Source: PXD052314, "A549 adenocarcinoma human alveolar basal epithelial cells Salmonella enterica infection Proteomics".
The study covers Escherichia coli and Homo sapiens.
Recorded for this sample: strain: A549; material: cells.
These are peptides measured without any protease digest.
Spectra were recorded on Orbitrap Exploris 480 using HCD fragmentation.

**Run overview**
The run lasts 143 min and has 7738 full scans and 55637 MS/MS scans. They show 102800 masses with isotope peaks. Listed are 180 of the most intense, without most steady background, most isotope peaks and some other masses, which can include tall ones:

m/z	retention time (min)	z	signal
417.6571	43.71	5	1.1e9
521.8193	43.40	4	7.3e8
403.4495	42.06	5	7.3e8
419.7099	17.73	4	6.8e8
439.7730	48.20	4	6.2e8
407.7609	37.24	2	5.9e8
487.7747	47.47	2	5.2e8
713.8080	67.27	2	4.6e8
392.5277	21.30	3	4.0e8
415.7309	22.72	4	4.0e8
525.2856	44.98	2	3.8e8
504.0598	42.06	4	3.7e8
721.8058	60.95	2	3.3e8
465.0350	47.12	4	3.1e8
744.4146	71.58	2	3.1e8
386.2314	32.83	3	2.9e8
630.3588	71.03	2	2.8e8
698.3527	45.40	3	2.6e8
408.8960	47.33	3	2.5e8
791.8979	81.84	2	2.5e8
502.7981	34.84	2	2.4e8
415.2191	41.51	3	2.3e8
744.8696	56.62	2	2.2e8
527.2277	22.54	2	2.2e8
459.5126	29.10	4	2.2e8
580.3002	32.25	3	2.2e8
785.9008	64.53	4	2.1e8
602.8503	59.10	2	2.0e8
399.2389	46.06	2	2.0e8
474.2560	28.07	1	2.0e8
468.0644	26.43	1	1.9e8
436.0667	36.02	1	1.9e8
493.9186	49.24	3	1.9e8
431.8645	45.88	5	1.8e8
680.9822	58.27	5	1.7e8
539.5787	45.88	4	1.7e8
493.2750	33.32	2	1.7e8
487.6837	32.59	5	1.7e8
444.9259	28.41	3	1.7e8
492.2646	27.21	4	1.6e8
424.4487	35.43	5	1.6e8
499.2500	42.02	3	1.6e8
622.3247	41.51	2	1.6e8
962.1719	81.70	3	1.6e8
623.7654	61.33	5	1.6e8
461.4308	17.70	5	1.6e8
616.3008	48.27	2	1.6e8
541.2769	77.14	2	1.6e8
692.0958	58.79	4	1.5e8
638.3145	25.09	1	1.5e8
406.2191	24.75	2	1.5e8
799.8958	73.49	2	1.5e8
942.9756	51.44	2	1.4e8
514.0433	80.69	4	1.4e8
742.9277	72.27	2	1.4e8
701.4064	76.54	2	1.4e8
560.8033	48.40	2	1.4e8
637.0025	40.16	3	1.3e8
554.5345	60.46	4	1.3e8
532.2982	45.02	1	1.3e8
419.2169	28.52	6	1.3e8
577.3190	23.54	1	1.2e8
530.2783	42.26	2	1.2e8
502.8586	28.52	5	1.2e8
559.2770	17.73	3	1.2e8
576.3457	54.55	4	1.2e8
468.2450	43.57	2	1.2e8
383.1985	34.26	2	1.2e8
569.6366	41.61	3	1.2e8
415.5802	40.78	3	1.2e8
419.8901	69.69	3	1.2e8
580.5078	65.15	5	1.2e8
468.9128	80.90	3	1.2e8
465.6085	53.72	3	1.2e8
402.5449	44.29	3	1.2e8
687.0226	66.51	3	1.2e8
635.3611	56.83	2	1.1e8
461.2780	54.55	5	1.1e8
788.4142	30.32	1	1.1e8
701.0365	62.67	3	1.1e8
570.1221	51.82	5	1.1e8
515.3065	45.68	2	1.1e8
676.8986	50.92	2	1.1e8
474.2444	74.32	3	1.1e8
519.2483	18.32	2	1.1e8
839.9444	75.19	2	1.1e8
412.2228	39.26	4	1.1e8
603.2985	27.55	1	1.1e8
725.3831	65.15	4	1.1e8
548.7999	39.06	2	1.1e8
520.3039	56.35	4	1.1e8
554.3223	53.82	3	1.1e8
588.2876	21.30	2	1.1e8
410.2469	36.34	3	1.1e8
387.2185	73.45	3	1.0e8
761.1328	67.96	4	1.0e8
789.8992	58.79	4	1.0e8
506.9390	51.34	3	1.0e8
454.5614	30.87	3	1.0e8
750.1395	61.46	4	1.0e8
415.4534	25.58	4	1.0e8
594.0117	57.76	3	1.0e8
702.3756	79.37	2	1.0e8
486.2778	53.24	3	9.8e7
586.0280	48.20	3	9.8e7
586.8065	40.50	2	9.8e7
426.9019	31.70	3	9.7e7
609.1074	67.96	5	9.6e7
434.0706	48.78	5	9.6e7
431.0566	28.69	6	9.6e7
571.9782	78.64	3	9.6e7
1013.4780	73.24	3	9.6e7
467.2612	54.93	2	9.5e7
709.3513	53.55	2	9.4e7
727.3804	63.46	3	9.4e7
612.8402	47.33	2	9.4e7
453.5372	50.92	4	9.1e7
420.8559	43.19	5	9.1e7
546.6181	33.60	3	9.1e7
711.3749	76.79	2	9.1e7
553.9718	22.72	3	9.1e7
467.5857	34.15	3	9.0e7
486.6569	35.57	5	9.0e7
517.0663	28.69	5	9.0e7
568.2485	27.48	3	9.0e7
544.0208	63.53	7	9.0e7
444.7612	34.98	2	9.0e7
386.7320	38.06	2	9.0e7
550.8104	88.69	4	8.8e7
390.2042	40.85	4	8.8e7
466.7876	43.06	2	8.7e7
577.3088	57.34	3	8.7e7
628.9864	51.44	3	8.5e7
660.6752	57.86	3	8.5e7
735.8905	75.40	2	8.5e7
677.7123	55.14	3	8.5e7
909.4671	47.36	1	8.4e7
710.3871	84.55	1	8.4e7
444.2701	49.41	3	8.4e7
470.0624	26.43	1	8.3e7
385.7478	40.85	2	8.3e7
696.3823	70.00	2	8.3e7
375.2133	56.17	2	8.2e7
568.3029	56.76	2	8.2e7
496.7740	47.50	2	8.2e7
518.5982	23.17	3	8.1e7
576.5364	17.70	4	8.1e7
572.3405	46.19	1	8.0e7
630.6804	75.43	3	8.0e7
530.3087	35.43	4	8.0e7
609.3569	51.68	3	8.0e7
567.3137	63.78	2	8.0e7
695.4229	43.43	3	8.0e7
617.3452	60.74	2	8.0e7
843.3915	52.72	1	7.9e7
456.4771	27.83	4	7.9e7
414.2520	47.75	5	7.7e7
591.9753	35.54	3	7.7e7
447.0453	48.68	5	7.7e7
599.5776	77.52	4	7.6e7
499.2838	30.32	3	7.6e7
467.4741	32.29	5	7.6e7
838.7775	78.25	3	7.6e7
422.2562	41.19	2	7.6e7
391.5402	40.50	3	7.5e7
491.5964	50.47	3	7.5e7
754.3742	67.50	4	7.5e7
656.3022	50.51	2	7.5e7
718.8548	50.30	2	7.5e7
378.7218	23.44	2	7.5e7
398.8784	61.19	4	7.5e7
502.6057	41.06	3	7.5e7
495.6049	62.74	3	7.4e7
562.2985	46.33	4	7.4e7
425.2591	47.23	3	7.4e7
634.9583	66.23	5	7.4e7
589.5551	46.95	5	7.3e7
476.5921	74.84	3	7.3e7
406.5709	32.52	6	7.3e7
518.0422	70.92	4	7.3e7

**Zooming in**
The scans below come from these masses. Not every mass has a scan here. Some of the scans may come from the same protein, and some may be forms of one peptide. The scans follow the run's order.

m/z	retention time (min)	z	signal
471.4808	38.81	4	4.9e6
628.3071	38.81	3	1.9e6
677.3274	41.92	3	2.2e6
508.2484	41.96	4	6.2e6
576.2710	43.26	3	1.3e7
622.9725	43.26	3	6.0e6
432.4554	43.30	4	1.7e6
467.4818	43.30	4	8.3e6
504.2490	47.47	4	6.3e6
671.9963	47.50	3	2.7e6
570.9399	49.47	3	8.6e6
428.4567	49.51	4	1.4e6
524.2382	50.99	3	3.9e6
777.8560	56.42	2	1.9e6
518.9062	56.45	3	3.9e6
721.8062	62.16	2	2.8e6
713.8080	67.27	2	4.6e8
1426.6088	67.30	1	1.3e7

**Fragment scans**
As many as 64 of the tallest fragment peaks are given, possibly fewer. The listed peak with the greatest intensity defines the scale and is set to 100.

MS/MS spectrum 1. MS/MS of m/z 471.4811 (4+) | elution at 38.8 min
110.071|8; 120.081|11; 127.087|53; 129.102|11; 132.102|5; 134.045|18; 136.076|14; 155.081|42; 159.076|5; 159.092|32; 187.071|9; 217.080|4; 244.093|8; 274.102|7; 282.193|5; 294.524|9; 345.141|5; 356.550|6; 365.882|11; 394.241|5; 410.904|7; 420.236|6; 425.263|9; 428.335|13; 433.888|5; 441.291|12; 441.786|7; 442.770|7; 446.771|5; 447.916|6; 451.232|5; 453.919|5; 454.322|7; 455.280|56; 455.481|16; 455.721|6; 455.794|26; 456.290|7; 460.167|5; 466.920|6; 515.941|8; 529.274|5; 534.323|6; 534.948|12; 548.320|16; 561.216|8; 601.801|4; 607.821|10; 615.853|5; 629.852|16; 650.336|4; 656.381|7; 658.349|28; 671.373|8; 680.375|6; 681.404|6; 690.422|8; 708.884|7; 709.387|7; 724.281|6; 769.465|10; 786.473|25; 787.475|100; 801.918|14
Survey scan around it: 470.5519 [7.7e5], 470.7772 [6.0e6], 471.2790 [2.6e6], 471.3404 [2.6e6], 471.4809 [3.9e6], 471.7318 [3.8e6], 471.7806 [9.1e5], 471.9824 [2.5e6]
Rank 1: RRKAFLHWYTGEGM(ox)D 99%
Source protein: Tubulin beta chain (TUBB, P07437) (or a close relative)
Annotated peaks:
110.071|8 = imm H; 120.081|11 = imm F; 127.087|53 = ?; 129.102|11 = ?; 132.102|5 = ?; 134.045|18 = y1+; 136.076|14 = imm Y; 155.081|42 = ?; 159.076|5 = ?; 159.092|32 = imm W; 187.071|9 = ?; 217.080|4 = y2-CH4SO+; 244.093|8 = GEG internal; 274.102|7 = y3-CH4SO+; 282.193|5 = ?; 294.524|9 = ?; 345.141|5 = TGEG internal; 356.550|6 = ?; 365.882|11 = b8+++; 394.241|5 = ?; 410.904|7 = ?; 420.236|6 = b9+++; 425.263|9 = ?; 428.335|13 = ?; 433.888|5 = ?; 441.291|12 = ?; 441.786|7 = ?; 442.770|7 = ?; 446.771|5 = b7-NH3++; 447.916|6 = ?; 451.232|5 = ?; 453.919|5 = b10+++; 454.322|7 = ?; 455.280|56 = b7++; 455.481|16 = prec-CH4SO++++; 455.721|6 = ?; 455.794|26 = ?; 456.290|7 = ?; 460.167|5 = y5-CH4SO+; 466.920|6 = ?; 515.941|8 = b12+++; 529.274|5 = ?; 534.323|6 = ?; 534.948|12 = b13+++; 548.320|16 = b8++; 561.216|8 = y6-CH4SO+; 601.801|4 = ?; 607.821|10 = ?; 615.853|5 = ?; 629.852|16 = b9++; 650.336|4 = ?; 656.381|7 = ?; 658.349|28 = ?; 671.373|8 = b10-H2O++; 680.375|6 = b10++; 681.404|6 = ?; 690.422|8 = ?; 708.884|7 = b11++; 709.387|7 = b11++ 13C; 724.281|6 = y7-CH4SO+; 769.465|10 = ?; 786.473|25 = ?; 787.475|100 = ?; 801.918|14 = b13++

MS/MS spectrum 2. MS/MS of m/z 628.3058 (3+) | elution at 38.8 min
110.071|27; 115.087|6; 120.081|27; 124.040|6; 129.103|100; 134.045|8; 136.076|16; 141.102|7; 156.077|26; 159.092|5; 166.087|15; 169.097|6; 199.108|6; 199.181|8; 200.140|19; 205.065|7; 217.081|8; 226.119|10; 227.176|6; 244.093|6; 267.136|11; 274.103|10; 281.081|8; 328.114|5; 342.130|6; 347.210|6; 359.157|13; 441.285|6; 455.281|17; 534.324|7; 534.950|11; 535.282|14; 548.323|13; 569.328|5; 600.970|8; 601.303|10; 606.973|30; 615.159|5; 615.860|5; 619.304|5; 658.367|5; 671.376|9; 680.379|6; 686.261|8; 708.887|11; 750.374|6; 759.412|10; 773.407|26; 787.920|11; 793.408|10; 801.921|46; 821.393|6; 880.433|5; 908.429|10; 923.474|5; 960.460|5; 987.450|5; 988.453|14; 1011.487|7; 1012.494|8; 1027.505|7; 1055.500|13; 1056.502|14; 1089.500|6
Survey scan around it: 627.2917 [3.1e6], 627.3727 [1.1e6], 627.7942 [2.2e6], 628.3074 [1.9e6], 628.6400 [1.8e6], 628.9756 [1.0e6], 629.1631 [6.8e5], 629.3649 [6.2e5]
Same neutral mass as scan 1, in a different charge state and at about the same time. The peaks in common include that scan's b7++, b8++, b10++, b11++, b13++ and y1+.
Rank 1: RRKAFLHWYTGEGM(ox)D 99%
Source protein: Tubulin beta chain (TUBB, P07437) (or a close relative)
Annotated peaks:
110.071|27 = imm H; 115.087|6 = ?; 120.081|27 = imm F; 124.040|6 = ?; 129.103|100 = ?; 134.045|8 = y1+; 136.076|16 = imm Y; 141.102|7 = ?; 156.077|26 = ?; 159.092|5 = imm W; 166.087|15 = ?; 169.097|6 = ?; 199.108|6 = ?; 199.181|8 = ?; 200.140|19 = ?; 205.065|7 = ?; 217.081|8 = y2-CH4SO+; 226.119|10 = ?; 227.176|6 = ?; 244.093|6 = GEG internal; 267.136|11 = ?; 274.103|10 = y3-CH4SO+; 281.081|8 = y2+; 328.114|5 = ?; 342.130|6 = ?; 347.210|6 = KAF internal; 359.157|13 = ?; 441.285|6 = ?; 455.281|17 = b7++; 534.324|7 = ?; 534.950|11 = ?; 535.282|14 = ?; 548.323|13 = b8++; 569.328|5 = ?; 600.970|8 = ?; 601.303|10 = ?; 606.973|30 = prec-CH4SO+++; 615.159|5 = ?; 615.860|5 = ?; 619.304|5 = ?; 658.367|5 = ?; 671.376|9 = b10-H2O++; 680.379|6 = b10++; 686.261|8 = ?; 708.887|11 = b11++; 750.374|6 = ?; 759.412|10 = ?; 773.407|26 = b12++; 787.920|11 = ?; 793.408|10 = b13-NH3++; 801.921|46 = b13++; 821.393|6 = ?; 880.433|5 = ?; 908.429|10 = ?; 923.474|5 = ?; 960.460|5 = ?; 987.450|5 = ?; 988.453|14 = ?; 1011.487|7 = ?; 1012.494|8 = ?; 1027.505|7 = ?; 1055.500|13 = ?; 1056.502|14 = ?; 1089.500|6 = ?

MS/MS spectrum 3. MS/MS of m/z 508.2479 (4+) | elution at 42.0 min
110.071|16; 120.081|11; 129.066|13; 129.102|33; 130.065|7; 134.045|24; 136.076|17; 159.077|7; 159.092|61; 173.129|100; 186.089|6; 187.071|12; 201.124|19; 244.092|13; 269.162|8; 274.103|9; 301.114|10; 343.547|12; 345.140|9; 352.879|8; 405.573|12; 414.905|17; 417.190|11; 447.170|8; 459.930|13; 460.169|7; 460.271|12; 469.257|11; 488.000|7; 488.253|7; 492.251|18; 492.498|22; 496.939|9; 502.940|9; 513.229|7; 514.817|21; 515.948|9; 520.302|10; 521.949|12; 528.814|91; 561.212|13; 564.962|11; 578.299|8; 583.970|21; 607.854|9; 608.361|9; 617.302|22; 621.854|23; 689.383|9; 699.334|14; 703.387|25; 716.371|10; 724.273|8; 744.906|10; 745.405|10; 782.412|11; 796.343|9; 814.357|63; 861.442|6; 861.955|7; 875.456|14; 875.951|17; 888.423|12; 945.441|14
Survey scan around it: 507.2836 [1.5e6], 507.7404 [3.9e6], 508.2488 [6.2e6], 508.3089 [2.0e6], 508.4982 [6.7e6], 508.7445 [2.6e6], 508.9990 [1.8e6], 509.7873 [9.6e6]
Relative to scan 2, this peptide measures about 147.07 Da heavier. Shared peaks include scan 2's y1+. Shifted by that mass, divided by the ion's charge: scan 2's b7++ to 528.814 (b8++ here), b8++ to 621.854 (b9++ here), b11++ to 782.412 (b12++ here), b13++ to 875.456 (b14++ here).
Rank 1: FRRKAFLHWYTGEGM(ox)D 99%
Source protein: Tubulin beta chain (TUBB, P07437) (or a close relative)
Annotated peaks:
110.071|16 = imm H; 120.081|11 = imm F; 129.066|13 = ?; 129.102|33 = ?; 130.065|7 = ?; 134.045|24 = y1+; 136.076|17 = imm Y; 159.077|7 = ?; 159.092|61 = imm W; 173.129|100 = ?; 186.089|6 = ?; 187.071|12 = ?; 201.124|19 = ?; 244.092|13 = GEG internal; 269.162|8 = ?; 274.103|9 = y3-CH4SO+; 301.114|10 = ?; 343.547|12 = ?; 345.140|9 = TGEG internal; 352.879|8 = b8+++; 405.573|12 = ?; 414.905|17 = b9+++; 417.190|11 = ?; 447.170|8 = ?; 459.930|13 = ?; 460.169|7 = y5-CH4SO+; 460.271|12 = ?; 469.257|11 = b10+++; 488.000|7 = ?; 488.253|7 = ?; 492.251|18 = prec-CH4SO++++; 492.498|22 = prec-CH4SO++++ 13C; 496.939|9 = ?; 502.940|9 = b11+++; 513.229|7 = ?; 514.817|21 = ?; 515.948|9 = ?; 520.302|10 = b8-NH3++; 521.949|12 = b12+++; 528.814|91 = b8++; 561.212|13 = y6-CH4SO+; 564.962|11 = b13+++; 578.299|8 = ?; 583.970|21 = b14+++; 607.854|9 = ?; 608.361|9 = ?; 617.302|22 = ?; 621.854|23 = b9++; 689.383|9 = ?; 699.334|14 = ?; 703.387|25 = b10++; 716.371|10 = ?; 724.273|8 = y7-CH4SO+; 744.906|10 = b11-H2O++; 745.405|10 = b11-H2O++ 13C; 782.412|11 = b12++; 796.343|9 = ?; 814.357|63 = ?; 861.442|6 = ?; 861.955|7 = ?; 875.456|14 = b14++; 875.951|17 = b14++ 13C; 888.423|12 = ?; 945.441|14 = ?

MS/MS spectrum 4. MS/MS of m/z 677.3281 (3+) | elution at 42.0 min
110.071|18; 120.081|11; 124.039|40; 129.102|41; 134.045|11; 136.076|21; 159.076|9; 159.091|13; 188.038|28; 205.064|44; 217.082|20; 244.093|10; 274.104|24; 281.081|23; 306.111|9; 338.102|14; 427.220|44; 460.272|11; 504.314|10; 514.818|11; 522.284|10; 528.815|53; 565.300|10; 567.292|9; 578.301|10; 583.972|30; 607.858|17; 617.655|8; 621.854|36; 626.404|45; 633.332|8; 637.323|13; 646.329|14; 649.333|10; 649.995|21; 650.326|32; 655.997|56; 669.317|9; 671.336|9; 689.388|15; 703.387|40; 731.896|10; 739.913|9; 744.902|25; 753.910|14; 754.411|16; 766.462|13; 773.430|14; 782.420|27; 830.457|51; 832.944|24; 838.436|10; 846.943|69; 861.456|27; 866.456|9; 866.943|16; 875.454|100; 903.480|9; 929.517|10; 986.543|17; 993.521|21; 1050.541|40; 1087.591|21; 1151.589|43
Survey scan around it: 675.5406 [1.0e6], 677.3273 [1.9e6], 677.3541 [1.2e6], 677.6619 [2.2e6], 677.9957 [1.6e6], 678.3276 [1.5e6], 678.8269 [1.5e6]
Same neutral mass as scan 3, at another charge and at about the same time. The peaks in common include that scan's b8++, b9++, b10++, b12++, b14++ and y1+.
Rank 1: FRRKAFLHWYTGEGM(ox)D 99%
Source protein: Tubulin beta chain (TUBB, P07437) (or a close relative)
Annotated peaks:
110.071|18 = imm H; 120.081|11 = imm F; 124.039|40 = ?; 129.102|41 = ?; 134.045|11 = y1+; 136.076|21 = imm Y; 159.076|9 = ?; 159.091|13 = imm W; 188.038|28 = ?; 205.064|44 = ?; 217.082|20 = y2-CH4SO+; 244.093|10 = GEG internal; 274.104|24 = y3-CH4SO+; 281.081|23 = y2+; 306.111|9 = ?; 338.102|14 = y3+; 427.220|44 = ?; 460.272|11 = ?; 504.314|10 = ?; 514.818|11 = ?; 522.284|10 = ?; 528.815|53 = b8++; 565.300|10 = ?; 567.292|9 = ?; 578.301|10 = ?; 583.972|30 = ?; 607.858|17 = ?; 617.655|8 = ?; 621.854|36 = b9++; 626.404|45 = ?; 633.332|8 = ?; 637.323|13 = ?; 646.329|14 = ?; 649.333|10 = ?; 649.995|21 = ?; 650.326|32 = ?; 655.997|56 = prec-CH4SO+++; 669.317|9 = ?; 671.336|9 = ?; 689.388|15 = ?; 703.387|40 = b10++; 731.896|10 = ?; 739.913|9 = ?; 744.902|25 = b11-H2O++; 753.910|14 = b11++; 754.411|16 = b11++ 13C; 766.462|13 = ?; 773.430|14 = ?; 782.420|27 = b12++; 830.457|51 = ?; 832.944|24 = ?; 838.436|10 = b13-NH3++; 846.943|69 = b13++; 861.456|27 = ?; 866.456|9 = b14-H2O++; 866.943|16 = b14-NH3++; 875.454|100 = b14++; 903.480|9 = ?; 929.517|10 = ?; 986.543|17 = ?; 993.521|21 = ?; 1050.541|40 = ?; 1087.591|21 = ?; 1151.589|43 = ?

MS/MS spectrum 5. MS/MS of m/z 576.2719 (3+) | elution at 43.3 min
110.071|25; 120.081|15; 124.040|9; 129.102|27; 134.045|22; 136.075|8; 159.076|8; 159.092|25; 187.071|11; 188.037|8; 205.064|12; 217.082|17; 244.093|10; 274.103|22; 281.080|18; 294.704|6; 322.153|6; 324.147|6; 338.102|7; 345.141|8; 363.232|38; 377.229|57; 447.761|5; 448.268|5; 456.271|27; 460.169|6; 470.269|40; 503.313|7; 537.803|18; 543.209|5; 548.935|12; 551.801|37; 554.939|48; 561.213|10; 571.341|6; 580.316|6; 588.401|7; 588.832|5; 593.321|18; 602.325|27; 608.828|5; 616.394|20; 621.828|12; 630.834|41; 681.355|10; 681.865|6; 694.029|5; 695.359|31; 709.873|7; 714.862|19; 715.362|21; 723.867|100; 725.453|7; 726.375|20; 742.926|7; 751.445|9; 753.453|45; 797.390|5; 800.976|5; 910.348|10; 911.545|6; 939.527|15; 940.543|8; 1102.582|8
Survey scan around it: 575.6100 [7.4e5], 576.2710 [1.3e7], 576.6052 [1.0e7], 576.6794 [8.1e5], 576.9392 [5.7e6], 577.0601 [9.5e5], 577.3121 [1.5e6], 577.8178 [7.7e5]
Against scan 1, the neutral mass is about 156.10 Da lighter. Shared peaks include scan 1's y1+. Moved by the same mass, divided by the ion's charge: that scan's b7++ to 377.229 (b6++ here), b8++ to 470.269 (b7++ here), b9++ to 551.801 (b8++ here), b10++ to 602.325 (b9++ here), b11++ to 630.834 (b10++ here).
Rank 1: RKAFLHWYTGEGM(ox)D 99%
Source protein: Tubulin beta chain (TUBB, P07437) (or a close relative)
Annotated peaks:
110.071|25 = imm H; 120.081|15 = imm F; 124.040|9 = ?; 129.102|27 = ?; 134.045|22 = y1+; 136.075|8 = imm Y; 159.076|8 = TG internal; 159.092|25 = imm W; 187.071|11 = GE internal; 188.037|8 = ?; 205.064|12 = GM(ox) internal; 217.082|17 = y2-CH4SO+; 244.093|10 = GEG internal; 274.103|22 = y3-CH4SO+; 281.080|18 = y2+; 294.704|6 = ?; 322.153|6 = ?; 324.147|6 = HW internal; 338.102|7 = y3+; 345.141|8 = TGEG internal; 363.232|38 = ?; 377.229|57 = b6++; 447.761|5 = ?; 448.268|5 = ?; 456.271|27 = ?; 460.169|6 = y5-CH4SO+; 470.269|40 = b7++; 503.313|7 = b4+; 537.803|18 = ?; 543.209|5 = ?; 548.935|12 = ?; 551.801|37 = b8++; 554.939|48 = prec-CH4SO+++; 561.213|10 = y6-CH4SO+; 571.341|6 = ?; 580.316|6 = ?; 588.401|7 = a5+; 588.832|5 = ?; 593.321|18 = b9-H2O++; 602.325|27 = b9++; 608.828|5 = ?; 616.394|20 = b5+; 621.828|12 = b10-H2O++; 630.834|41 = b10++; 681.355|10 = ?; 681.865|6 = ?; 694.029|5 = ?; 695.359|31 = b11++; 709.873|7 = ?; 714.862|19 = b12-H2O++; 715.362|21 = b12-NH3++; 723.867|100 = b12++; 725.453|7 = a6+; 726.375|20 = ?; 742.926|7 = ?; 751.445|9 = ?; 753.453|45 = b6+; 797.390|5 = b13++; 800.976|5 = ?; 910.348|10 = ?; 911.545|6 = ?; 939.527|15 = b7+; 940.543|8 = ?; 1102.582|8 = b8+

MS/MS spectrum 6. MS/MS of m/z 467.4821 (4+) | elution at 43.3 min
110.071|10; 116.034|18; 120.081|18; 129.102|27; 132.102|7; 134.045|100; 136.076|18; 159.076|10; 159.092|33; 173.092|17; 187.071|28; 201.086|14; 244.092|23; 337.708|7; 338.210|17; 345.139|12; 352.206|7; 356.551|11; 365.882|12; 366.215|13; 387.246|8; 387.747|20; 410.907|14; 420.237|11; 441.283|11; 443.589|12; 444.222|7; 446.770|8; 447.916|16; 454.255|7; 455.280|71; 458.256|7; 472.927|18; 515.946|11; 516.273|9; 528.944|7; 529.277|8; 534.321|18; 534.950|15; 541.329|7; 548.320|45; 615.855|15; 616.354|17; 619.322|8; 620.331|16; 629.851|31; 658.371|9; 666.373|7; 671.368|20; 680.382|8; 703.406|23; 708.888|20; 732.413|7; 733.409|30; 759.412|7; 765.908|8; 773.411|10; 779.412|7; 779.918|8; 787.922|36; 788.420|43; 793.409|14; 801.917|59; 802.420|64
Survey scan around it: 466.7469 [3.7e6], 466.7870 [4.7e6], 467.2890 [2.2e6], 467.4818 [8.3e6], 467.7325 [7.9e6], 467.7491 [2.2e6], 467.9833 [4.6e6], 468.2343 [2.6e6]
Relative to scan 1, the neutral mass is about 16.00 Da lighter. Shared peaks include that scan's b9++, b9+++, b10++, b11++, b12+++, b13++, b13+++ and y1+.
Rank 1: RRKAFLHWYTGEGMD 99%
Source protein: Tubulin beta chain (TUBB, P07437) (or a close relative)
Annotated peaks:
110.071|10 = imm H; 116.034|18 = y1-H2O+; 120.081|18 = imm F; 129.102|27 = ?; 132.102|7 = ?; 134.045|100 = y1+; 136.076|18 = imm Y; 159.076|10 = TG internal; 159.092|33 = imm W; 173.092|17 = ?; 187.071|28 = GE internal; 201.086|14 = ?; 244.092|23 = GEG internal; 337.708|7 = ?; 338.210|17 = ?; 345.139|12 = TGEG internal; 352.206|7 = ?; 356.551|11 = ?; 365.882|12 = b8+++; 366.215|13 = b8+++ 13C; 387.246|8 = ?; 387.747|20 = ?; 410.907|14 = ?; 420.237|11 = b9+++; 441.283|11 = ?; 443.589|12 = ?; 444.222|7 = ?; 446.770|8 = b7-NH3++; 447.916|16 = ?; 454.255|7 = ?; 455.280|71 = b7++; 458.256|7 = ?; 472.927|18 = b11+++; 515.946|11 = b12+++; 516.273|9 = ?; 528.944|7 = ?; 529.277|8 = ?; 534.321|18 = ?; 534.950|15 = b13+++; 541.329|7 = ?; 548.320|45 = b8++; 615.855|15 = ?; 616.354|17 = ?; 619.322|8 = ?; 620.331|16 = ?; 629.851|31 = b9++; 658.371|9 = ?; 666.373|7 = ?; 671.368|20 = b10-H2O++; 680.382|8 = b10++; 703.406|23 = ?; 708.888|20 = b11++; 732.413|7 = ?; 733.409|30 = ?; 759.412|7 = ?; 765.908|8 = ?; 773.411|10 = b12++; 779.412|7 = ?; 779.918|8 = ?; 787.922|36 = ?; 788.420|43 = ?; 793.409|14 = b13-NH3++; 801.917|59 = b13++; 802.420|64 = b13++ 13C

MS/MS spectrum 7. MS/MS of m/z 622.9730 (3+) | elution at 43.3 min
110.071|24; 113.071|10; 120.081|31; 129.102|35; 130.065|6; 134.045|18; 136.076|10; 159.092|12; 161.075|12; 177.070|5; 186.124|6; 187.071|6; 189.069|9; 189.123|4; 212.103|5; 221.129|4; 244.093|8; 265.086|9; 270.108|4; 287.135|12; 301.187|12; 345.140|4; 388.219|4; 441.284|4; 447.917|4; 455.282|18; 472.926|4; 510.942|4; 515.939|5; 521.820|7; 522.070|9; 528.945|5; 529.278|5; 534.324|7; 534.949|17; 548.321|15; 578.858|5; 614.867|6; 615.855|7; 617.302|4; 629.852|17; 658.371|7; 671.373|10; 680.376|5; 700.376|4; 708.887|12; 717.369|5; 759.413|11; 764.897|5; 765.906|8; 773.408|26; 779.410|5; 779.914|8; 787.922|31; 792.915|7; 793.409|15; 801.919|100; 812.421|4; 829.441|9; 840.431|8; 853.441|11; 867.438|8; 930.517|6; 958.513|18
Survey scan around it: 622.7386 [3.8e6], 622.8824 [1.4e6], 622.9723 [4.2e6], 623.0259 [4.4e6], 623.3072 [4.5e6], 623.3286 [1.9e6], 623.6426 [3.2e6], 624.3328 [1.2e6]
The same neutral mass as scan 6, at another charge and at about the same time. Shared peaks include scan 6's b7++, b8++, b9++, b10++, b11++, b12++, b13++ and y1+.
Rank 1: RRKAFLHWYTGEGMD 99%
Source protein: Tubulin beta chain (TUBB, P07437) (or a close relative)
Annotated peaks:
110.071|24 = imm H; 113.071|10 = ?; 120.081|31 = imm F; 129.102|35 = ?; 130.065|6 = ?; 134.045|18 = y1+; 136.076|10 = imm Y; 159.092|12 = imm W; 161.075|12 = GM-CO internal; 177.070|5 = ?; 186.124|6 = ?; 187.071|6 = GE internal; 189.069|9 = GM internal; 189.123|4 = ?; 212.103|5 = ?; 221.129|4 = ?; 244.093|8 = GEG internal; 265.086|9 = y2+; 270.108|4 = ?; 287.135|12 = ?; 301.187|12 = ?; 345.140|4 = TGEG internal; 388.219|4 = ?; 441.284|4 = ?; 447.917|4 = ?; 455.282|18 = b7++; 472.926|4 = ?; 510.942|4 = ?; 515.939|5 = ?; 521.820|7 = ?; 522.070|9 = ?; 528.945|5 = ?; 529.278|5 = ?; 534.324|7 = ?; 534.949|17 = ?; 548.321|15 = b8++; 578.858|5 = ?; 614.867|6 = ?; 615.855|7 = ?; 617.302|4 = prec-NH3+++; 629.852|17 = b9++; 658.371|7 = ?; 671.373|10 = b10-H2O++; 680.376|5 = b10++; 700.376|4 = b11-NH3++; 708.887|12 = b11++; 717.369|5 = ?; 759.413|11 = ?; 764.897|5 = b12-NH3++; 765.906|8 = ?; 773.408|26 = b12++; 779.410|5 = ?; 779.914|8 = ?; 787.922|31 = ?; 792.915|7 = b13-H2O++; 793.409|15 = b13-NH3++; 801.919|100 = b13++; 812.421|4 = ?; 829.441|9 = ?; 840.431|8 = ?; 853.441|11 = ?; 867.438|8 = b14++; 930.517|6 = ?; 958.513|18 = ?

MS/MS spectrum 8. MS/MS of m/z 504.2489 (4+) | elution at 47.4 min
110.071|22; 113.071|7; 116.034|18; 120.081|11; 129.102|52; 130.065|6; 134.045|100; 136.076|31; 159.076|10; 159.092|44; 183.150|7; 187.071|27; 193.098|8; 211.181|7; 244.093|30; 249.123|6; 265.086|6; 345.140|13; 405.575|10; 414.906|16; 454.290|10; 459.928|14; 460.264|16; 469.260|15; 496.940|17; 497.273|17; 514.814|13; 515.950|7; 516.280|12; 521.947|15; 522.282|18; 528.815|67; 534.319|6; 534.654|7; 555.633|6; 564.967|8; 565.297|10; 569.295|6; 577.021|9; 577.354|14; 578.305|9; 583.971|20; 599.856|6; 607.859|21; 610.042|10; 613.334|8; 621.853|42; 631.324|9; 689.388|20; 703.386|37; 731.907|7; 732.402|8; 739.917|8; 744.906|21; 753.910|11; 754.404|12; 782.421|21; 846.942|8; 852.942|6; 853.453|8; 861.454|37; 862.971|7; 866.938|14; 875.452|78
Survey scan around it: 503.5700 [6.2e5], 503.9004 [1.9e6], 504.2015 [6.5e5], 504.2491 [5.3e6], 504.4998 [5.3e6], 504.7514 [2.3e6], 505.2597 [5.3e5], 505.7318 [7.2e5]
Compared with scan 4, the neutral mass is about 16.00 Da lighter. The peaks in common include that scan's b8++, b9++, b10++, b11++, b12++, b13++, b14++ and y1+. Shifted by that mass: that scan's y2+ to 265.086.
Rank 1: FRRKAFLHWYTGEGMD 99%
Source protein: Tubulin beta chain (TUBB, P07437) (or a close relative)
Annotated peaks:
110.071|22 = imm H; 113.071|7 = ?; 116.034|18 = y1-H2O+; 120.081|11 = imm F; 129.102|52 = ?; 130.065|6 = ?; 134.045|100 = y1+; 136.076|31 = imm Y; 159.076|10 = TG internal; 159.092|44 = imm W; 183.150|7 = ?; 187.071|27 = GE internal; 193.098|8 = ?; 211.181|7 = ?; 244.093|30 = GEG internal; 249.123|6 = ?; 265.086|6 = y2+; 345.140|13 = TGEG internal; 405.575|10 = ?; 414.906|16 = b9+++; 454.290|10 = ?; 459.928|14 = ?; 460.264|16 = ?; 469.260|15 = b10+++; 496.940|17 = ?; 497.273|17 = ?; 514.814|13 = ?; 515.950|7 = ?; 516.280|12 = ?; 521.947|15 = b12+++; 522.282|18 = b12+++ 13C; 528.815|67 = b8++; 534.319|6 = ?; 534.654|7 = ?; 555.633|6 = ?; 564.967|8 = b13+++; 565.297|10 = b13+++ 13C; 569.295|6 = ?; 577.021|9 = ?; 577.354|14 = ?; 578.305|9 = ?; 583.971|20 = b14+++; 599.856|6 = ?; 607.859|21 = ?; 610.042|10 = ?; 613.334|8 = ?; 621.853|42 = b9++; 631.324|9 = ?; 689.388|20 = ?; 703.386|37 = b10++; 731.907|7 = ?; 732.402|8 = ?; 739.917|8 = ?; 744.906|21 = b11-H2O++; 753.910|11 = b11++; 754.404|12 = ?; 782.421|21 = b12++; 846.942|8 = b13++; 852.942|6 = ?; 853.453|8 = ?; 861.454|37 = ?; 862.971|7 = ?; 866.938|14 = b14-NH3++; 875.452|78 = b14++

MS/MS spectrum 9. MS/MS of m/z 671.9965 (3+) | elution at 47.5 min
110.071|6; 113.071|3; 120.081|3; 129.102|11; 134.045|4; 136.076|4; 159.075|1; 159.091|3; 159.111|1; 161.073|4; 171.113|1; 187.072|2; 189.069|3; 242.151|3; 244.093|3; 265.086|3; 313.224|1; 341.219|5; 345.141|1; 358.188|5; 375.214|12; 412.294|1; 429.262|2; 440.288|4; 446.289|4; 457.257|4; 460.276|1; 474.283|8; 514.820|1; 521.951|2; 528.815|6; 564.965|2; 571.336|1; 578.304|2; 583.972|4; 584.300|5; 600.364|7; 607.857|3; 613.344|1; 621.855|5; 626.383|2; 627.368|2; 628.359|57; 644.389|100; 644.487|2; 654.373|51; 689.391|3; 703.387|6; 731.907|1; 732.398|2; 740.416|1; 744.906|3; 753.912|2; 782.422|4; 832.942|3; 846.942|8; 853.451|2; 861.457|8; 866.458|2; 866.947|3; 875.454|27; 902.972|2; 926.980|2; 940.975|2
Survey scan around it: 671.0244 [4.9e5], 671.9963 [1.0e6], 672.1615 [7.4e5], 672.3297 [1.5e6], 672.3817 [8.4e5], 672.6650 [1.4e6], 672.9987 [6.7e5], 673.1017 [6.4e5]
Same neutral mass as scan 8, at another charge and at about the same time. Recurring here: that scan's b9++, b10++, b11++, b12++, b13++, b14++, y1+ and y2+.
Rank 1: FRRKAFLHWYTGEGMD 99%
Source protein: Tubulin beta chain (TUBB, P07437) (or a close relative)
Annotated peaks:
110.071|6 = imm H; 113.071|3 = ?; 120.081|3 = imm F; 129.102|11 = ?; 134.045|4 = y1+; 136.076|4 = imm Y; 159.075|1 = ?; 159.091|3 = imm W; 159.111|1 = ?; 161.073|4 = ?; 171.113|1 = ?; 187.072|2 = ?; 189.069|3 = ?; 242.151|3 = ?; 244.093|3 = GEG internal; 265.086|3 = y2+; 313.224|1 = ?; 341.219|5 = ?; 345.141|1 = TGEG internal; 358.188|5 = ?; 375.214|12 = ?; 412.294|1 = ?; 429.262|2 = ?; 440.288|4 = ?; 446.289|4 = ?; 457.257|4 = ?; 460.276|1 = b3+; 474.283|8 = ?; 514.820|1 = ?; 521.951|2 = ?; 528.815|6 = b8++; 564.965|2 = ?; 571.336|1 = ?; 578.304|2 = ?; 583.972|4 = ?; 584.300|5 = FLHW internal; 600.364|7 = ?; 607.857|3 = ?; 613.344|1 = b9-NH3++; 621.855|5 = b9++; 626.383|2 = ?; 627.368|2 = ?; 628.359|57 = ?; 644.389|100 = ?; 644.487|2 = ?; 654.373|51 = ?; 689.391|3 = ?; 703.387|6 = b10++; 731.907|1 = ?; 732.398|2 = ?; 740.416|1 = ?; 744.906|3 = b11-H2O++; 753.912|2 = b11++; 782.422|4 = b12++; 832.942|3 = ?; 846.942|8 = b13++; 853.451|2 = ?; 861.457|8 = ?; 866.458|2 = ?; 866.947|3 = b14-NH3++; 875.454|27 = b14++; 902.972|2 = ?; 926.980|2 = ?; 940.975|2 = b15++

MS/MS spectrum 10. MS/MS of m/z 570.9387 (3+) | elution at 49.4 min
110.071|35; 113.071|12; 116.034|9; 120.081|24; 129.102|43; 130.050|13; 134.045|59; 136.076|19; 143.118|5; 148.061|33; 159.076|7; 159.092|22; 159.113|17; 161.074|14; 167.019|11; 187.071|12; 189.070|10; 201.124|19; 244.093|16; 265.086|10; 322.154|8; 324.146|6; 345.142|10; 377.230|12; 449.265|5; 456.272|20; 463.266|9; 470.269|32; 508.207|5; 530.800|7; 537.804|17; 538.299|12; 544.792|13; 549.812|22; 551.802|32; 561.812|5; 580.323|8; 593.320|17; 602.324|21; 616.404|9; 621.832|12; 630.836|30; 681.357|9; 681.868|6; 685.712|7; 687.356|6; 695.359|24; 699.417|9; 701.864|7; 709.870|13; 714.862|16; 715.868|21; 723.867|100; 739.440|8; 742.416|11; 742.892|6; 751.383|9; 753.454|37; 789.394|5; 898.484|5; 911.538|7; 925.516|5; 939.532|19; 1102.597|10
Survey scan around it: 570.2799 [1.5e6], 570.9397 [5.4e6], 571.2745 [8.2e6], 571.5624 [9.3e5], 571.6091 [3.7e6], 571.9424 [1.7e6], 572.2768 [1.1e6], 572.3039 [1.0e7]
Compared with scan 5, the neutral mass is about 16.00 Da lighter. The peaks in common include that scan's b7++, b8+, b8++, b9++, b10++, b11++, b12++ and y1+. Shifted by that mass, divided by the ion's charge: that scan's b13++ to 789.394, y2+ to 265.086.
Rank 1: RKAFLHWYTGEGMD 98%
Source protein: Tubulin beta chain (TUBB, P07437) (or a close relative)
Annotated peaks:
110.071|35 = imm H; 113.071|12 = ?; 116.034|9 = y1-H2O+; 120.081|24 = imm F; 129.102|43 = ?; 130.050|13 = ?; 134.045|59 = y1+; 136.076|19 = imm Y; 143.118|5 = ?; 148.061|33 = ?; 159.076|7 = TG internal; 159.092|22 = imm W; 159.113|17 = ?; 161.074|14 = GM-CO internal; 167.019|11 = ?; 187.071|12 = GE internal; 189.070|10 = GM internal; 201.124|19 = ?; 244.093|16 = GEG internal; 265.086|10 = y2+; 322.154|8 = ?; 324.146|6 = HW internal; 345.142|10 = TGEG internal; 377.230|12 = b6++; 449.265|5 = ?; 456.272|20 = ?; 463.266|9 = ?; 470.269|32 = b7++; 508.207|5 = ?; 530.800|7 = ?; 537.804|17 = ?; 538.299|12 = ?; 544.792|13 = ?; 549.812|22 = ?; 551.802|32 = b8++; 561.812|5 = ?; 580.323|8 = ?; 593.320|17 = b9-H2O++; 602.324|21 = b9++; 616.404|9 = ?; 621.832|12 = b10-H2O++; 630.836|30 = b10++; 681.357|9 = ?; 681.868|6 = ?; 685.712|7 = ?; 687.356|6 = ?; 695.359|24 = b11++; 699.417|9 = ?; 701.864|7 = ?; 709.870|13 = ?; 714.862|16 = b12-H2O++; 715.868|21 = ?; 723.867|100 = b12++; 739.440|8 = ?; 742.416|11 = ?; 742.892|6 = ?; 751.383|9 = ?; 753.454|37 = b6+; 789.394|5 = b13++; 898.484|5 = ?; 911.538|7 = a7+; 925.516|5 = ?; 939.532|19 = b7+; 1102.597|10 = b8+

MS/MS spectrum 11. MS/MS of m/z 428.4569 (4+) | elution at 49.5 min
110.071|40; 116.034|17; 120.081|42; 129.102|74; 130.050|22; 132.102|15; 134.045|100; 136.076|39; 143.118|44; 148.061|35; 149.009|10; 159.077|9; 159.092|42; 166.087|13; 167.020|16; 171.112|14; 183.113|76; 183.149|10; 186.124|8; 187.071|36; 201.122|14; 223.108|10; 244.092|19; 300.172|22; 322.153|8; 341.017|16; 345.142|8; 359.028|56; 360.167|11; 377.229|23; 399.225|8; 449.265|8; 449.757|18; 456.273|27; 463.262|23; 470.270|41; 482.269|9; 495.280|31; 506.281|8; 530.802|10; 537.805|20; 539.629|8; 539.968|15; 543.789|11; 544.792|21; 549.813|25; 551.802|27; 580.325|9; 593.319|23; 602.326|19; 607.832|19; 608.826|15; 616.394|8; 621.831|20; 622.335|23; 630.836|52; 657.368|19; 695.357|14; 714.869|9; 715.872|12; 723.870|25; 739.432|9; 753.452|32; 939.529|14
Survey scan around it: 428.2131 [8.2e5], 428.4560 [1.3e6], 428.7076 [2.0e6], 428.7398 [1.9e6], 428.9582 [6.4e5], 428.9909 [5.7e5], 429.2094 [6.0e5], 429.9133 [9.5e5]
Same neutral mass as scan 10, at another charge and at about the same time. The peaks in common include scan 10's b7+, b7++, b8++, b9++, b10++, b11++, b12++ and y1+.
Rank 1: RKAFLHWYTGEGMD 98%
Source protein: Tubulin beta chain (TUBB, P07437) (or a close relative)
Annotated peaks:
110.071|40 = imm H; 116.034|17 = y1-H2O+; 120.081|42 = imm F; 129.102|74 = ?; 130.050|22 = ?; 132.102|15 = ?; 134.045|100 = y1+; 136.076|39 = imm Y; 143.118|44 = ?; 148.061|35 = ?; 149.009|10 = ?; 159.077|9 = ?; 159.092|42 = imm W; 166.087|13 = ?; 167.020|16 = ?; 171.112|14 = ?; 183.113|76 = ?; 183.149|10 = ?; 186.124|8 = ?; 187.071|36 = ?; 201.122|14 = ?; 223.108|10 = ?; 244.092|19 = GEG internal; 300.172|22 = ?; 322.153|8 = ?; 341.017|16 = ?; 345.142|8 = TGEG internal; 359.028|56 = ?; 360.167|11 = ?; 377.229|23 = b6++; 399.225|8 = ?; 449.265|8 = ?; 449.757|18 = ?; 456.273|27 = ?; 463.262|23 = ?; 470.270|41 = b7++; 482.269|9 = ?; 495.280|31 = ?; 506.281|8 = ?; 530.802|10 = ?; 537.805|20 = ?; 539.629|8 = ?; 539.968|15 = ?; 543.789|11 = ?; 544.792|21 = ?; 549.813|25 = ?; 551.802|27 = b8++; 580.325|9 = ?; 593.319|23 = b9-H2O++; 602.326|19 = b9++; 607.832|19 = ?; 608.826|15 = ?; 616.394|8 = b5+; 621.831|20 = b10-H2O++; 622.335|23 = b10-H2O++ 13C; 630.836|52 = b10++; 657.368|19 = ?; 695.357|14 = b11++; 714.869|9 = b12-H2O++; 715.872|12 = ?; 723.870|25 = b12++; 739.432|9 = ?; 753.452|32 = b6+; 939.529|14 = b7+

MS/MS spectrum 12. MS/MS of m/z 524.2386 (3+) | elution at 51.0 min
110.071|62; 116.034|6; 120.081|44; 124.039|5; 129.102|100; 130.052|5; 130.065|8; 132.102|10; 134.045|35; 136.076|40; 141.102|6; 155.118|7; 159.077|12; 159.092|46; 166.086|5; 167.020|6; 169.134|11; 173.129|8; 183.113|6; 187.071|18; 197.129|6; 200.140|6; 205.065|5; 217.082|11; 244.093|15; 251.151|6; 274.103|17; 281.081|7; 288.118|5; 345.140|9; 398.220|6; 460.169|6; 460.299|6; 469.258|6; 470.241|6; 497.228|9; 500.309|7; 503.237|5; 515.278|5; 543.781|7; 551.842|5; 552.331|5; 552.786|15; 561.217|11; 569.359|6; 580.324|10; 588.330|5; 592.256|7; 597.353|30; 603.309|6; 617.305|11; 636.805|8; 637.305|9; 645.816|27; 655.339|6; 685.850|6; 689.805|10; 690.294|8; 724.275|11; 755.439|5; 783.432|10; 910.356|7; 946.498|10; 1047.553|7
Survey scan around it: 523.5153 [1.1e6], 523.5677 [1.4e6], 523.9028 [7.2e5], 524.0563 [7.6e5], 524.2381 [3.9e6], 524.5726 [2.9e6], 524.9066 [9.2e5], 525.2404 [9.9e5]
Against scan 5, this peptide measures about 156.10 Da lighter. The peaks in common include scan 5's y1+ and y2+. Moved by the same mass, divided by the ion's charge: scan 5's b6+ to 597.353 (b5+ here), b7+ to 783.432 (b6+ here), b8+ to 946.498 (b7+ here), b10++ to 552.786 (b9++ here), b11++ to 617.305 (b10++ here).
Rank 1: KAFLHWYTGEGM(ox)D 99%
Source protein: Tubulin beta chain (TUBB, P07437) (or a close relative)
Annotated peaks:
110.071|62 = imm H; 116.034|6 = y1-H2O+; 120.081|44 = imm F; 124.039|5 = ?; 129.102|100 = ?; 130.052|5 = ?; 130.065|8 = ?; 132.102|10 = ?; 134.045|35 = y1+; 136.076|40 = imm Y; 141.102|6 = ?; 155.118|7 = ?; 159.077|12 = TG internal; 159.092|46 = imm W; 166.086|5 = ?; 167.020|6 = ?; 169.134|11 = ?; 173.129|8 = ?; 183.113|6 = b2-NH3+; 187.071|18 = GE internal; 197.129|6 = ?; 200.140|6 = b2+; 205.065|5 = GM(ox) internal; 217.082|11 = y2-CH4SO+; 244.093|15 = GEG internal; 251.151|6 = LH internal; 274.103|17 = y3-CH4SO+; 281.081|7 = y2+; 288.118|5 = TGE internal; 345.140|9 = TGEG internal; 398.220|6 = FLH internal; 460.169|6 = y5-CH4SO+; 460.299|6 = ?; 469.258|6 = AFLH internal; 470.241|6 = ?; 497.228|9 = ?; 500.309|7 = ?; 503.237|5 = ?; 515.278|5 = ?; 543.781|7 = b9-H2O++; 551.842|5 = ?; 552.331|5 = ?; 552.786|15 = b9++; 561.217|11 = y6-CH4SO+; 569.359|6 = a5+; 580.324|10 = b5-NH3+; 588.330|5 = ?; 592.256|7 = ?; 597.353|30 = b5+; 603.309|6 = ?; 617.305|11 = b10++; 636.805|8 = ?; 637.305|9 = b11-NH3++; 645.816|27 = b11++; 655.339|6 = ?; 685.850|6 = ?; 689.805|10 = ?; 690.294|8 = ?; 724.275|11 = y7-CH4SO+; 755.439|5 = a6+; 783.432|10 = b6+; 910.356|7 = y8-CH4SO+; 946.498|10 = b7+; 1047.553|7 = b8+

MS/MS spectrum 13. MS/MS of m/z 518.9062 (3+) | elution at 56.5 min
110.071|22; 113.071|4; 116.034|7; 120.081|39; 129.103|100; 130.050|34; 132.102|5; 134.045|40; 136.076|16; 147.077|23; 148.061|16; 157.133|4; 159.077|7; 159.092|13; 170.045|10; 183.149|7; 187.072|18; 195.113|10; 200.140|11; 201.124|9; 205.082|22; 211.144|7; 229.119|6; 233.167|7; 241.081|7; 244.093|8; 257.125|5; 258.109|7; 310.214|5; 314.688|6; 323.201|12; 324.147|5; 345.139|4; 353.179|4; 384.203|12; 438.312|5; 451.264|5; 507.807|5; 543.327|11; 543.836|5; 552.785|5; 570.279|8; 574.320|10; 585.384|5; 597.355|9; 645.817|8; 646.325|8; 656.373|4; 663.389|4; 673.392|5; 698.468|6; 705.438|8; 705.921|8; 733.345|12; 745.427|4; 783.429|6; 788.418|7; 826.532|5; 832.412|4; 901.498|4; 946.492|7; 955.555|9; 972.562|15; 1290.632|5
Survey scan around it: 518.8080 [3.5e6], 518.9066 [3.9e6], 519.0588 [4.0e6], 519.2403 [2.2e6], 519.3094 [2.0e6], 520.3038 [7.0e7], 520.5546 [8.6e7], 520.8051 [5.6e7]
Relative to scan 12, this peptide measures about 16.00 Da lighter. The peaks in common include scan 12's b2+, b5+, b6+, b7+, b9++, b11++ and y1+.
Rank 1: KAFLHWYTGEGMD 99%
Source protein: Tubulin beta chain (TUBB, P07437) (or a close relative)
Annotated peaks:
110.071|22 = imm H; 113.071|4 = ?; 116.034|7 = y1-H2O+; 120.081|39 = imm F; 129.103|100 = ?; 130.050|34 = ?; 132.102|5 = ?; 134.045|40 = y1+; 136.076|16 = imm Y; 147.077|23 = ?; 148.061|16 = ?; 157.133|4 = ?; 159.077|7 = ?; 159.092|13 = imm W; 170.045|10 = ?; 183.149|7 = ?; 187.072|18 = ?; 195.113|10 = ?; 200.140|11 = b2+; 201.124|9 = ?; 205.082|22 = ?; 211.144|7 = ?; 229.119|6 = ?; 233.167|7 = ?; 241.081|7 = ?; 244.093|8 = GEG internal; 257.125|5 = ?; 258.109|7 = ?; 310.214|5 = ?; 314.688|6 = ?; 323.201|12 = ?; 324.147|5 = ?; 345.139|4 = TGEG internal; 353.179|4 = ?; 384.203|12 = ?; 438.312|5 = ?; 451.264|5 = ?; 507.807|5 = ?; 543.327|11 = ?; 543.836|5 = ?; 552.785|5 = b9++; 570.279|8 = ?; 574.320|10 = ?; 585.384|5 = ?; 597.355|9 = b5+; 645.817|8 = b11++; 646.325|8 = ?; 656.373|4 = ?; 663.389|4 = ?; 673.392|5 = ?; 698.468|6 = ?; 705.438|8 = ?; 705.921|8 = ?; 733.345|12 = ?; 745.427|4 = ?; 783.429|6 = b6+; 788.418|7 = ?; 826.532|5 = ?; 832.412|4 = ?; 901.498|4 = ?; 946.492|7 = b7+; 955.555|9 = ?; 972.562|15 = ?; 1290.632|5 = b11+
Looks chimeric with: KKTSEVDLAKPLVKFIQQ (4+), giving y1+ 147.077, b5+ 574.320, b6+ 673.392, b7+ 788.418, b8+ 901.498

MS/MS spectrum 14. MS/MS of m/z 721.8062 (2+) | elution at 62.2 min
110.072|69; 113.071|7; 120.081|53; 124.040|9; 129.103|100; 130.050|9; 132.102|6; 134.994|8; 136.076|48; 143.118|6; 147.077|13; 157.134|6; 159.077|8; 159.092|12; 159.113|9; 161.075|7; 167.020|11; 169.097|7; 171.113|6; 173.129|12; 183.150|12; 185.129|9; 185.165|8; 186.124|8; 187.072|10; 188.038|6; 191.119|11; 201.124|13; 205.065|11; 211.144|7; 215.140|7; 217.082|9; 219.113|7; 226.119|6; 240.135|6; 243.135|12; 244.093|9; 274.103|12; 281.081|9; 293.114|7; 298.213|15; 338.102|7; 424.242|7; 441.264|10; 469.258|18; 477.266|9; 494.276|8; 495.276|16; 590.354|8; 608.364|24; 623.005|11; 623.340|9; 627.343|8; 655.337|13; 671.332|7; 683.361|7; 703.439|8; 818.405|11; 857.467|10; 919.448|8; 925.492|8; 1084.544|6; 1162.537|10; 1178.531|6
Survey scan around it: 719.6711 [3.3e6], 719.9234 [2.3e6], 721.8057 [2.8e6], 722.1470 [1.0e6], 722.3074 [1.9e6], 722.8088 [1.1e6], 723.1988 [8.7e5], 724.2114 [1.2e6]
Compared with scan 12, this peptide measures about 128.10 Da lighter. The peaks in common include that scan's y2+. Shifted by that mass: that scan's b5+ to 469.258 (b4+ here), b6+ to 655.337 (b5+ here), b7+ to 818.405 (b6+ here), b8+ to 919.448 (b7+ here).
Rank 1: AFLHWYTGEGM(ox)D 99%
Source protein: Tubulin beta chain (TUBB, P07437) (or a close relative)
Annotated peaks:
110.072|69 = imm H; 113.071|7 = ?; 120.081|53 = imm F; 124.040|9 = ?; 129.103|100 = ?; 130.050|9 = ?; 132.102|6 = ?; 134.994|8 = ?; 136.076|48 = imm Y; 143.118|6 = ?; 147.077|13 = ?; 157.134|6 = ?; 159.077|8 = ?; 159.092|12 = imm W; 159.113|9 = ?; 161.075|7 = ?; 167.020|11 = ?; 169.097|7 = ?; 171.113|6 = ?; 173.129|12 = ?; 183.150|12 = ?; 185.129|9 = ?; 185.165|8 = ?; 186.124|8 = ?; 187.072|10 = ?; 188.038|6 = ?; 191.119|11 = a2+; 201.124|13 = ?; 205.065|11 = ?; 211.144|7 = ?; 215.140|7 = ?; 217.082|9 = y2-CH4SO+; 219.113|7 = b2+; 226.119|6 = ?; 240.135|6 = ?; 243.135|12 = ?; 244.093|9 = GEG internal; 274.103|12 = y3-CH4SO+; 281.081|9 = y2+; 293.114|7 = ?; 298.213|15 = ?; 338.102|7 = y3+; 424.242|7 = ?; 441.264|10 = a4+; 469.258|18 = b4+; 477.266|9 = ?; 494.276|8 = ?; 495.276|16 = ?; 590.354|8 = ?; 608.364|24 = ?; 623.005|11 = ?; 623.340|9 = ?; 627.343|8 = a5+; 655.337|13 = b5+; 671.332|7 = ?; 683.361|7 = ?; 703.439|8 = ?; 818.405|11 = b6+; 857.467|10 = ?; 919.448|8 = b7+; 925.492|8 = ?; 1084.544|6 = ?; 1162.537|10 = b10+; 1178.531|6 = ?

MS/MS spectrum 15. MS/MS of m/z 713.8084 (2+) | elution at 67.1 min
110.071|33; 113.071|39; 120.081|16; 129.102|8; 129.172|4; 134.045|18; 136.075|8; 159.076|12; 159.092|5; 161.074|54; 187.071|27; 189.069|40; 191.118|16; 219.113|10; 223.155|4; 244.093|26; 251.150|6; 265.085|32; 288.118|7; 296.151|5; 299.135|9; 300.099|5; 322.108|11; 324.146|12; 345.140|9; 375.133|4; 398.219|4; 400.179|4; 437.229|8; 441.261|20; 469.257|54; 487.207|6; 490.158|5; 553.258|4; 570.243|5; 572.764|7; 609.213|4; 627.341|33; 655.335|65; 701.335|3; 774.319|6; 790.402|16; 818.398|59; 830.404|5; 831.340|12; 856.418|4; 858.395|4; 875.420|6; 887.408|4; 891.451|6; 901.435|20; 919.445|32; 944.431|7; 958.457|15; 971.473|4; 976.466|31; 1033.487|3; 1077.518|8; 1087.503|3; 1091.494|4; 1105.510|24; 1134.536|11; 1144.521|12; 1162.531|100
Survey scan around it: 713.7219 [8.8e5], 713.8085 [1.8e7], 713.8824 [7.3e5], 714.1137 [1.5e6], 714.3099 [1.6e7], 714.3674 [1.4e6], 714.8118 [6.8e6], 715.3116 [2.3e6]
Compared with scan 14, the neutral mass is about 16.00 Da lighter. Shared peaks include scan 14's b2+, b4+, b5+, b6+, b7+ and b10+. Shifted by that mass: that scan's y2+ to 265.085, y3+ to 322.108.
Rank 1: AFLHWYTGEGMD 99%
Source protein: Tubulin beta chain (TUBB, P07437) (or a close relative)
Annotated peaks:
110.071|33 = imm H; 113.071|39 = ?; 120.081|16 = imm F; 129.102|8 = ?; 129.172|4 = ?; 134.045|18 = y1+; 136.075|8 = imm Y; 159.076|12 = TG internal; 159.092|5 = imm W; 161.074|54 = GM-CO internal; 187.071|27 = GE internal; 189.069|40 = GM internal; 191.118|16 = a2+; 219.113|10 = b2+; 223.155|4 = LH-CO internal; 244.093|26 = GEG internal; 251.150|6 = LH internal; 265.085|32 = y2+; 288.118|7 = TGE internal; 296.151|5 = HW-CO internal; 299.135|9 = ?; 300.099|5 = ?; 322.108|11 = y3+; 324.146|12 = HW internal; 345.140|9 = TGEG internal; 375.133|4 = GEGM internal; 398.219|4 = FLH internal; 400.179|4 = ?; 437.229|8 = LHW internal; 441.261|20 = a4+; 469.257|54 = b4+; 487.207|6 = HWY internal; 490.158|5 = y5-H2O+; 553.258|4 = b9++; 570.243|5 = ?; 572.764|7 = b10-H2O++; 609.213|4 = y6+; 627.341|33 = a5+; 655.335|65 = b5+; 701.335|3 = ?; 774.319|6 = ?; 790.402|16 = a6+; 818.398|59 = b6+; 830.404|5 = ?; 831.340|12 = ?; 856.418|4 = ?; 858.395|4 = ?; 875.420|6 = ?; 887.408|4 = ?; 891.451|6 = a7+; 901.435|20 = b7-H2O+; 919.445|32 = b7+; 944.431|7 = ?; 958.457|15 = b8-H2O+; 971.473|4 = ?; 976.466|31 = b8+; 1033.487|3 = ?; 1077.518|8 = a9+; 1087.503|3 = b9-H2O+; 1091.494|4 = ?; 1105.510|24 = b9+; 1134.536|11 = a10+; 1144.521|12 = b10-H2O+; 1162.531|100 = b10+

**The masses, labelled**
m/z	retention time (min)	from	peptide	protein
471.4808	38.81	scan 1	RRKAFLHWYTGEGM(ox)D	TUBB (or a close relative)
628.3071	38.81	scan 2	RRKAFLHWYTGEGM(ox)D	TUBB (or a close relative)
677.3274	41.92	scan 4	FRRKAFLHWYTGEGM(ox)D	TUBB (or a close relative)
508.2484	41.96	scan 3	FRRKAFLHWYTGEGM(ox)D	TUBB (or a close relative)
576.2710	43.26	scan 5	RKAFLHWYTGEGM(ox)D	TUBB (or a close relative)
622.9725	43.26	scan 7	RRKAFLHWYTGEGMD	TUBB (or a close relative)
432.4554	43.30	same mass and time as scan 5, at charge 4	RKAFLHWYTGEGM(ox)D	TUBB (or a close relative)
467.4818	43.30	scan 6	RRKAFLHWYTGEGMD	TUBB (or a close relative)
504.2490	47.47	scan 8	FRRKAFLHWYTGEGMD	TUBB (or a close relative)
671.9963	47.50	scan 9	FRRKAFLHWYTGEGMD	TUBB (or a close relative)
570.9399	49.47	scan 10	RKAFLHWYTGEGMD	TUBB (or a close relative)
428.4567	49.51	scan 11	RKAFLHWYTGEGMD	TUBB (or a close relative)
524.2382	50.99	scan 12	KAFLHWYTGEGM(ox)D	TUBB (or a close relative)
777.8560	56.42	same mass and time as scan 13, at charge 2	KAFLHWYTGEGMD	TUBB (or a close relative)
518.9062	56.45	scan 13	KAFLHWYTGEGMD	TUBB (or a close relative)
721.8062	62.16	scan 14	AFLHWYTGEGM(ox)D	TUBB (or a close relative)
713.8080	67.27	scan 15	AFLHWYTGEGMD	TUBB (or a close relative)
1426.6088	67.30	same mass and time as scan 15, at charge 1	AFLHWYTGEGMD	TUBB (or a close relative)

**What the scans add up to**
- Scans 1, 2, 3, 4, 5, 6, 7, 8, 9, 10, 11, 12, 13, 14 and 15: 5 peptides of Tubulin beta chain (TUBB, P07437). These scans cover residues 389-404 of its 444 residues. Each could also come from a close relative.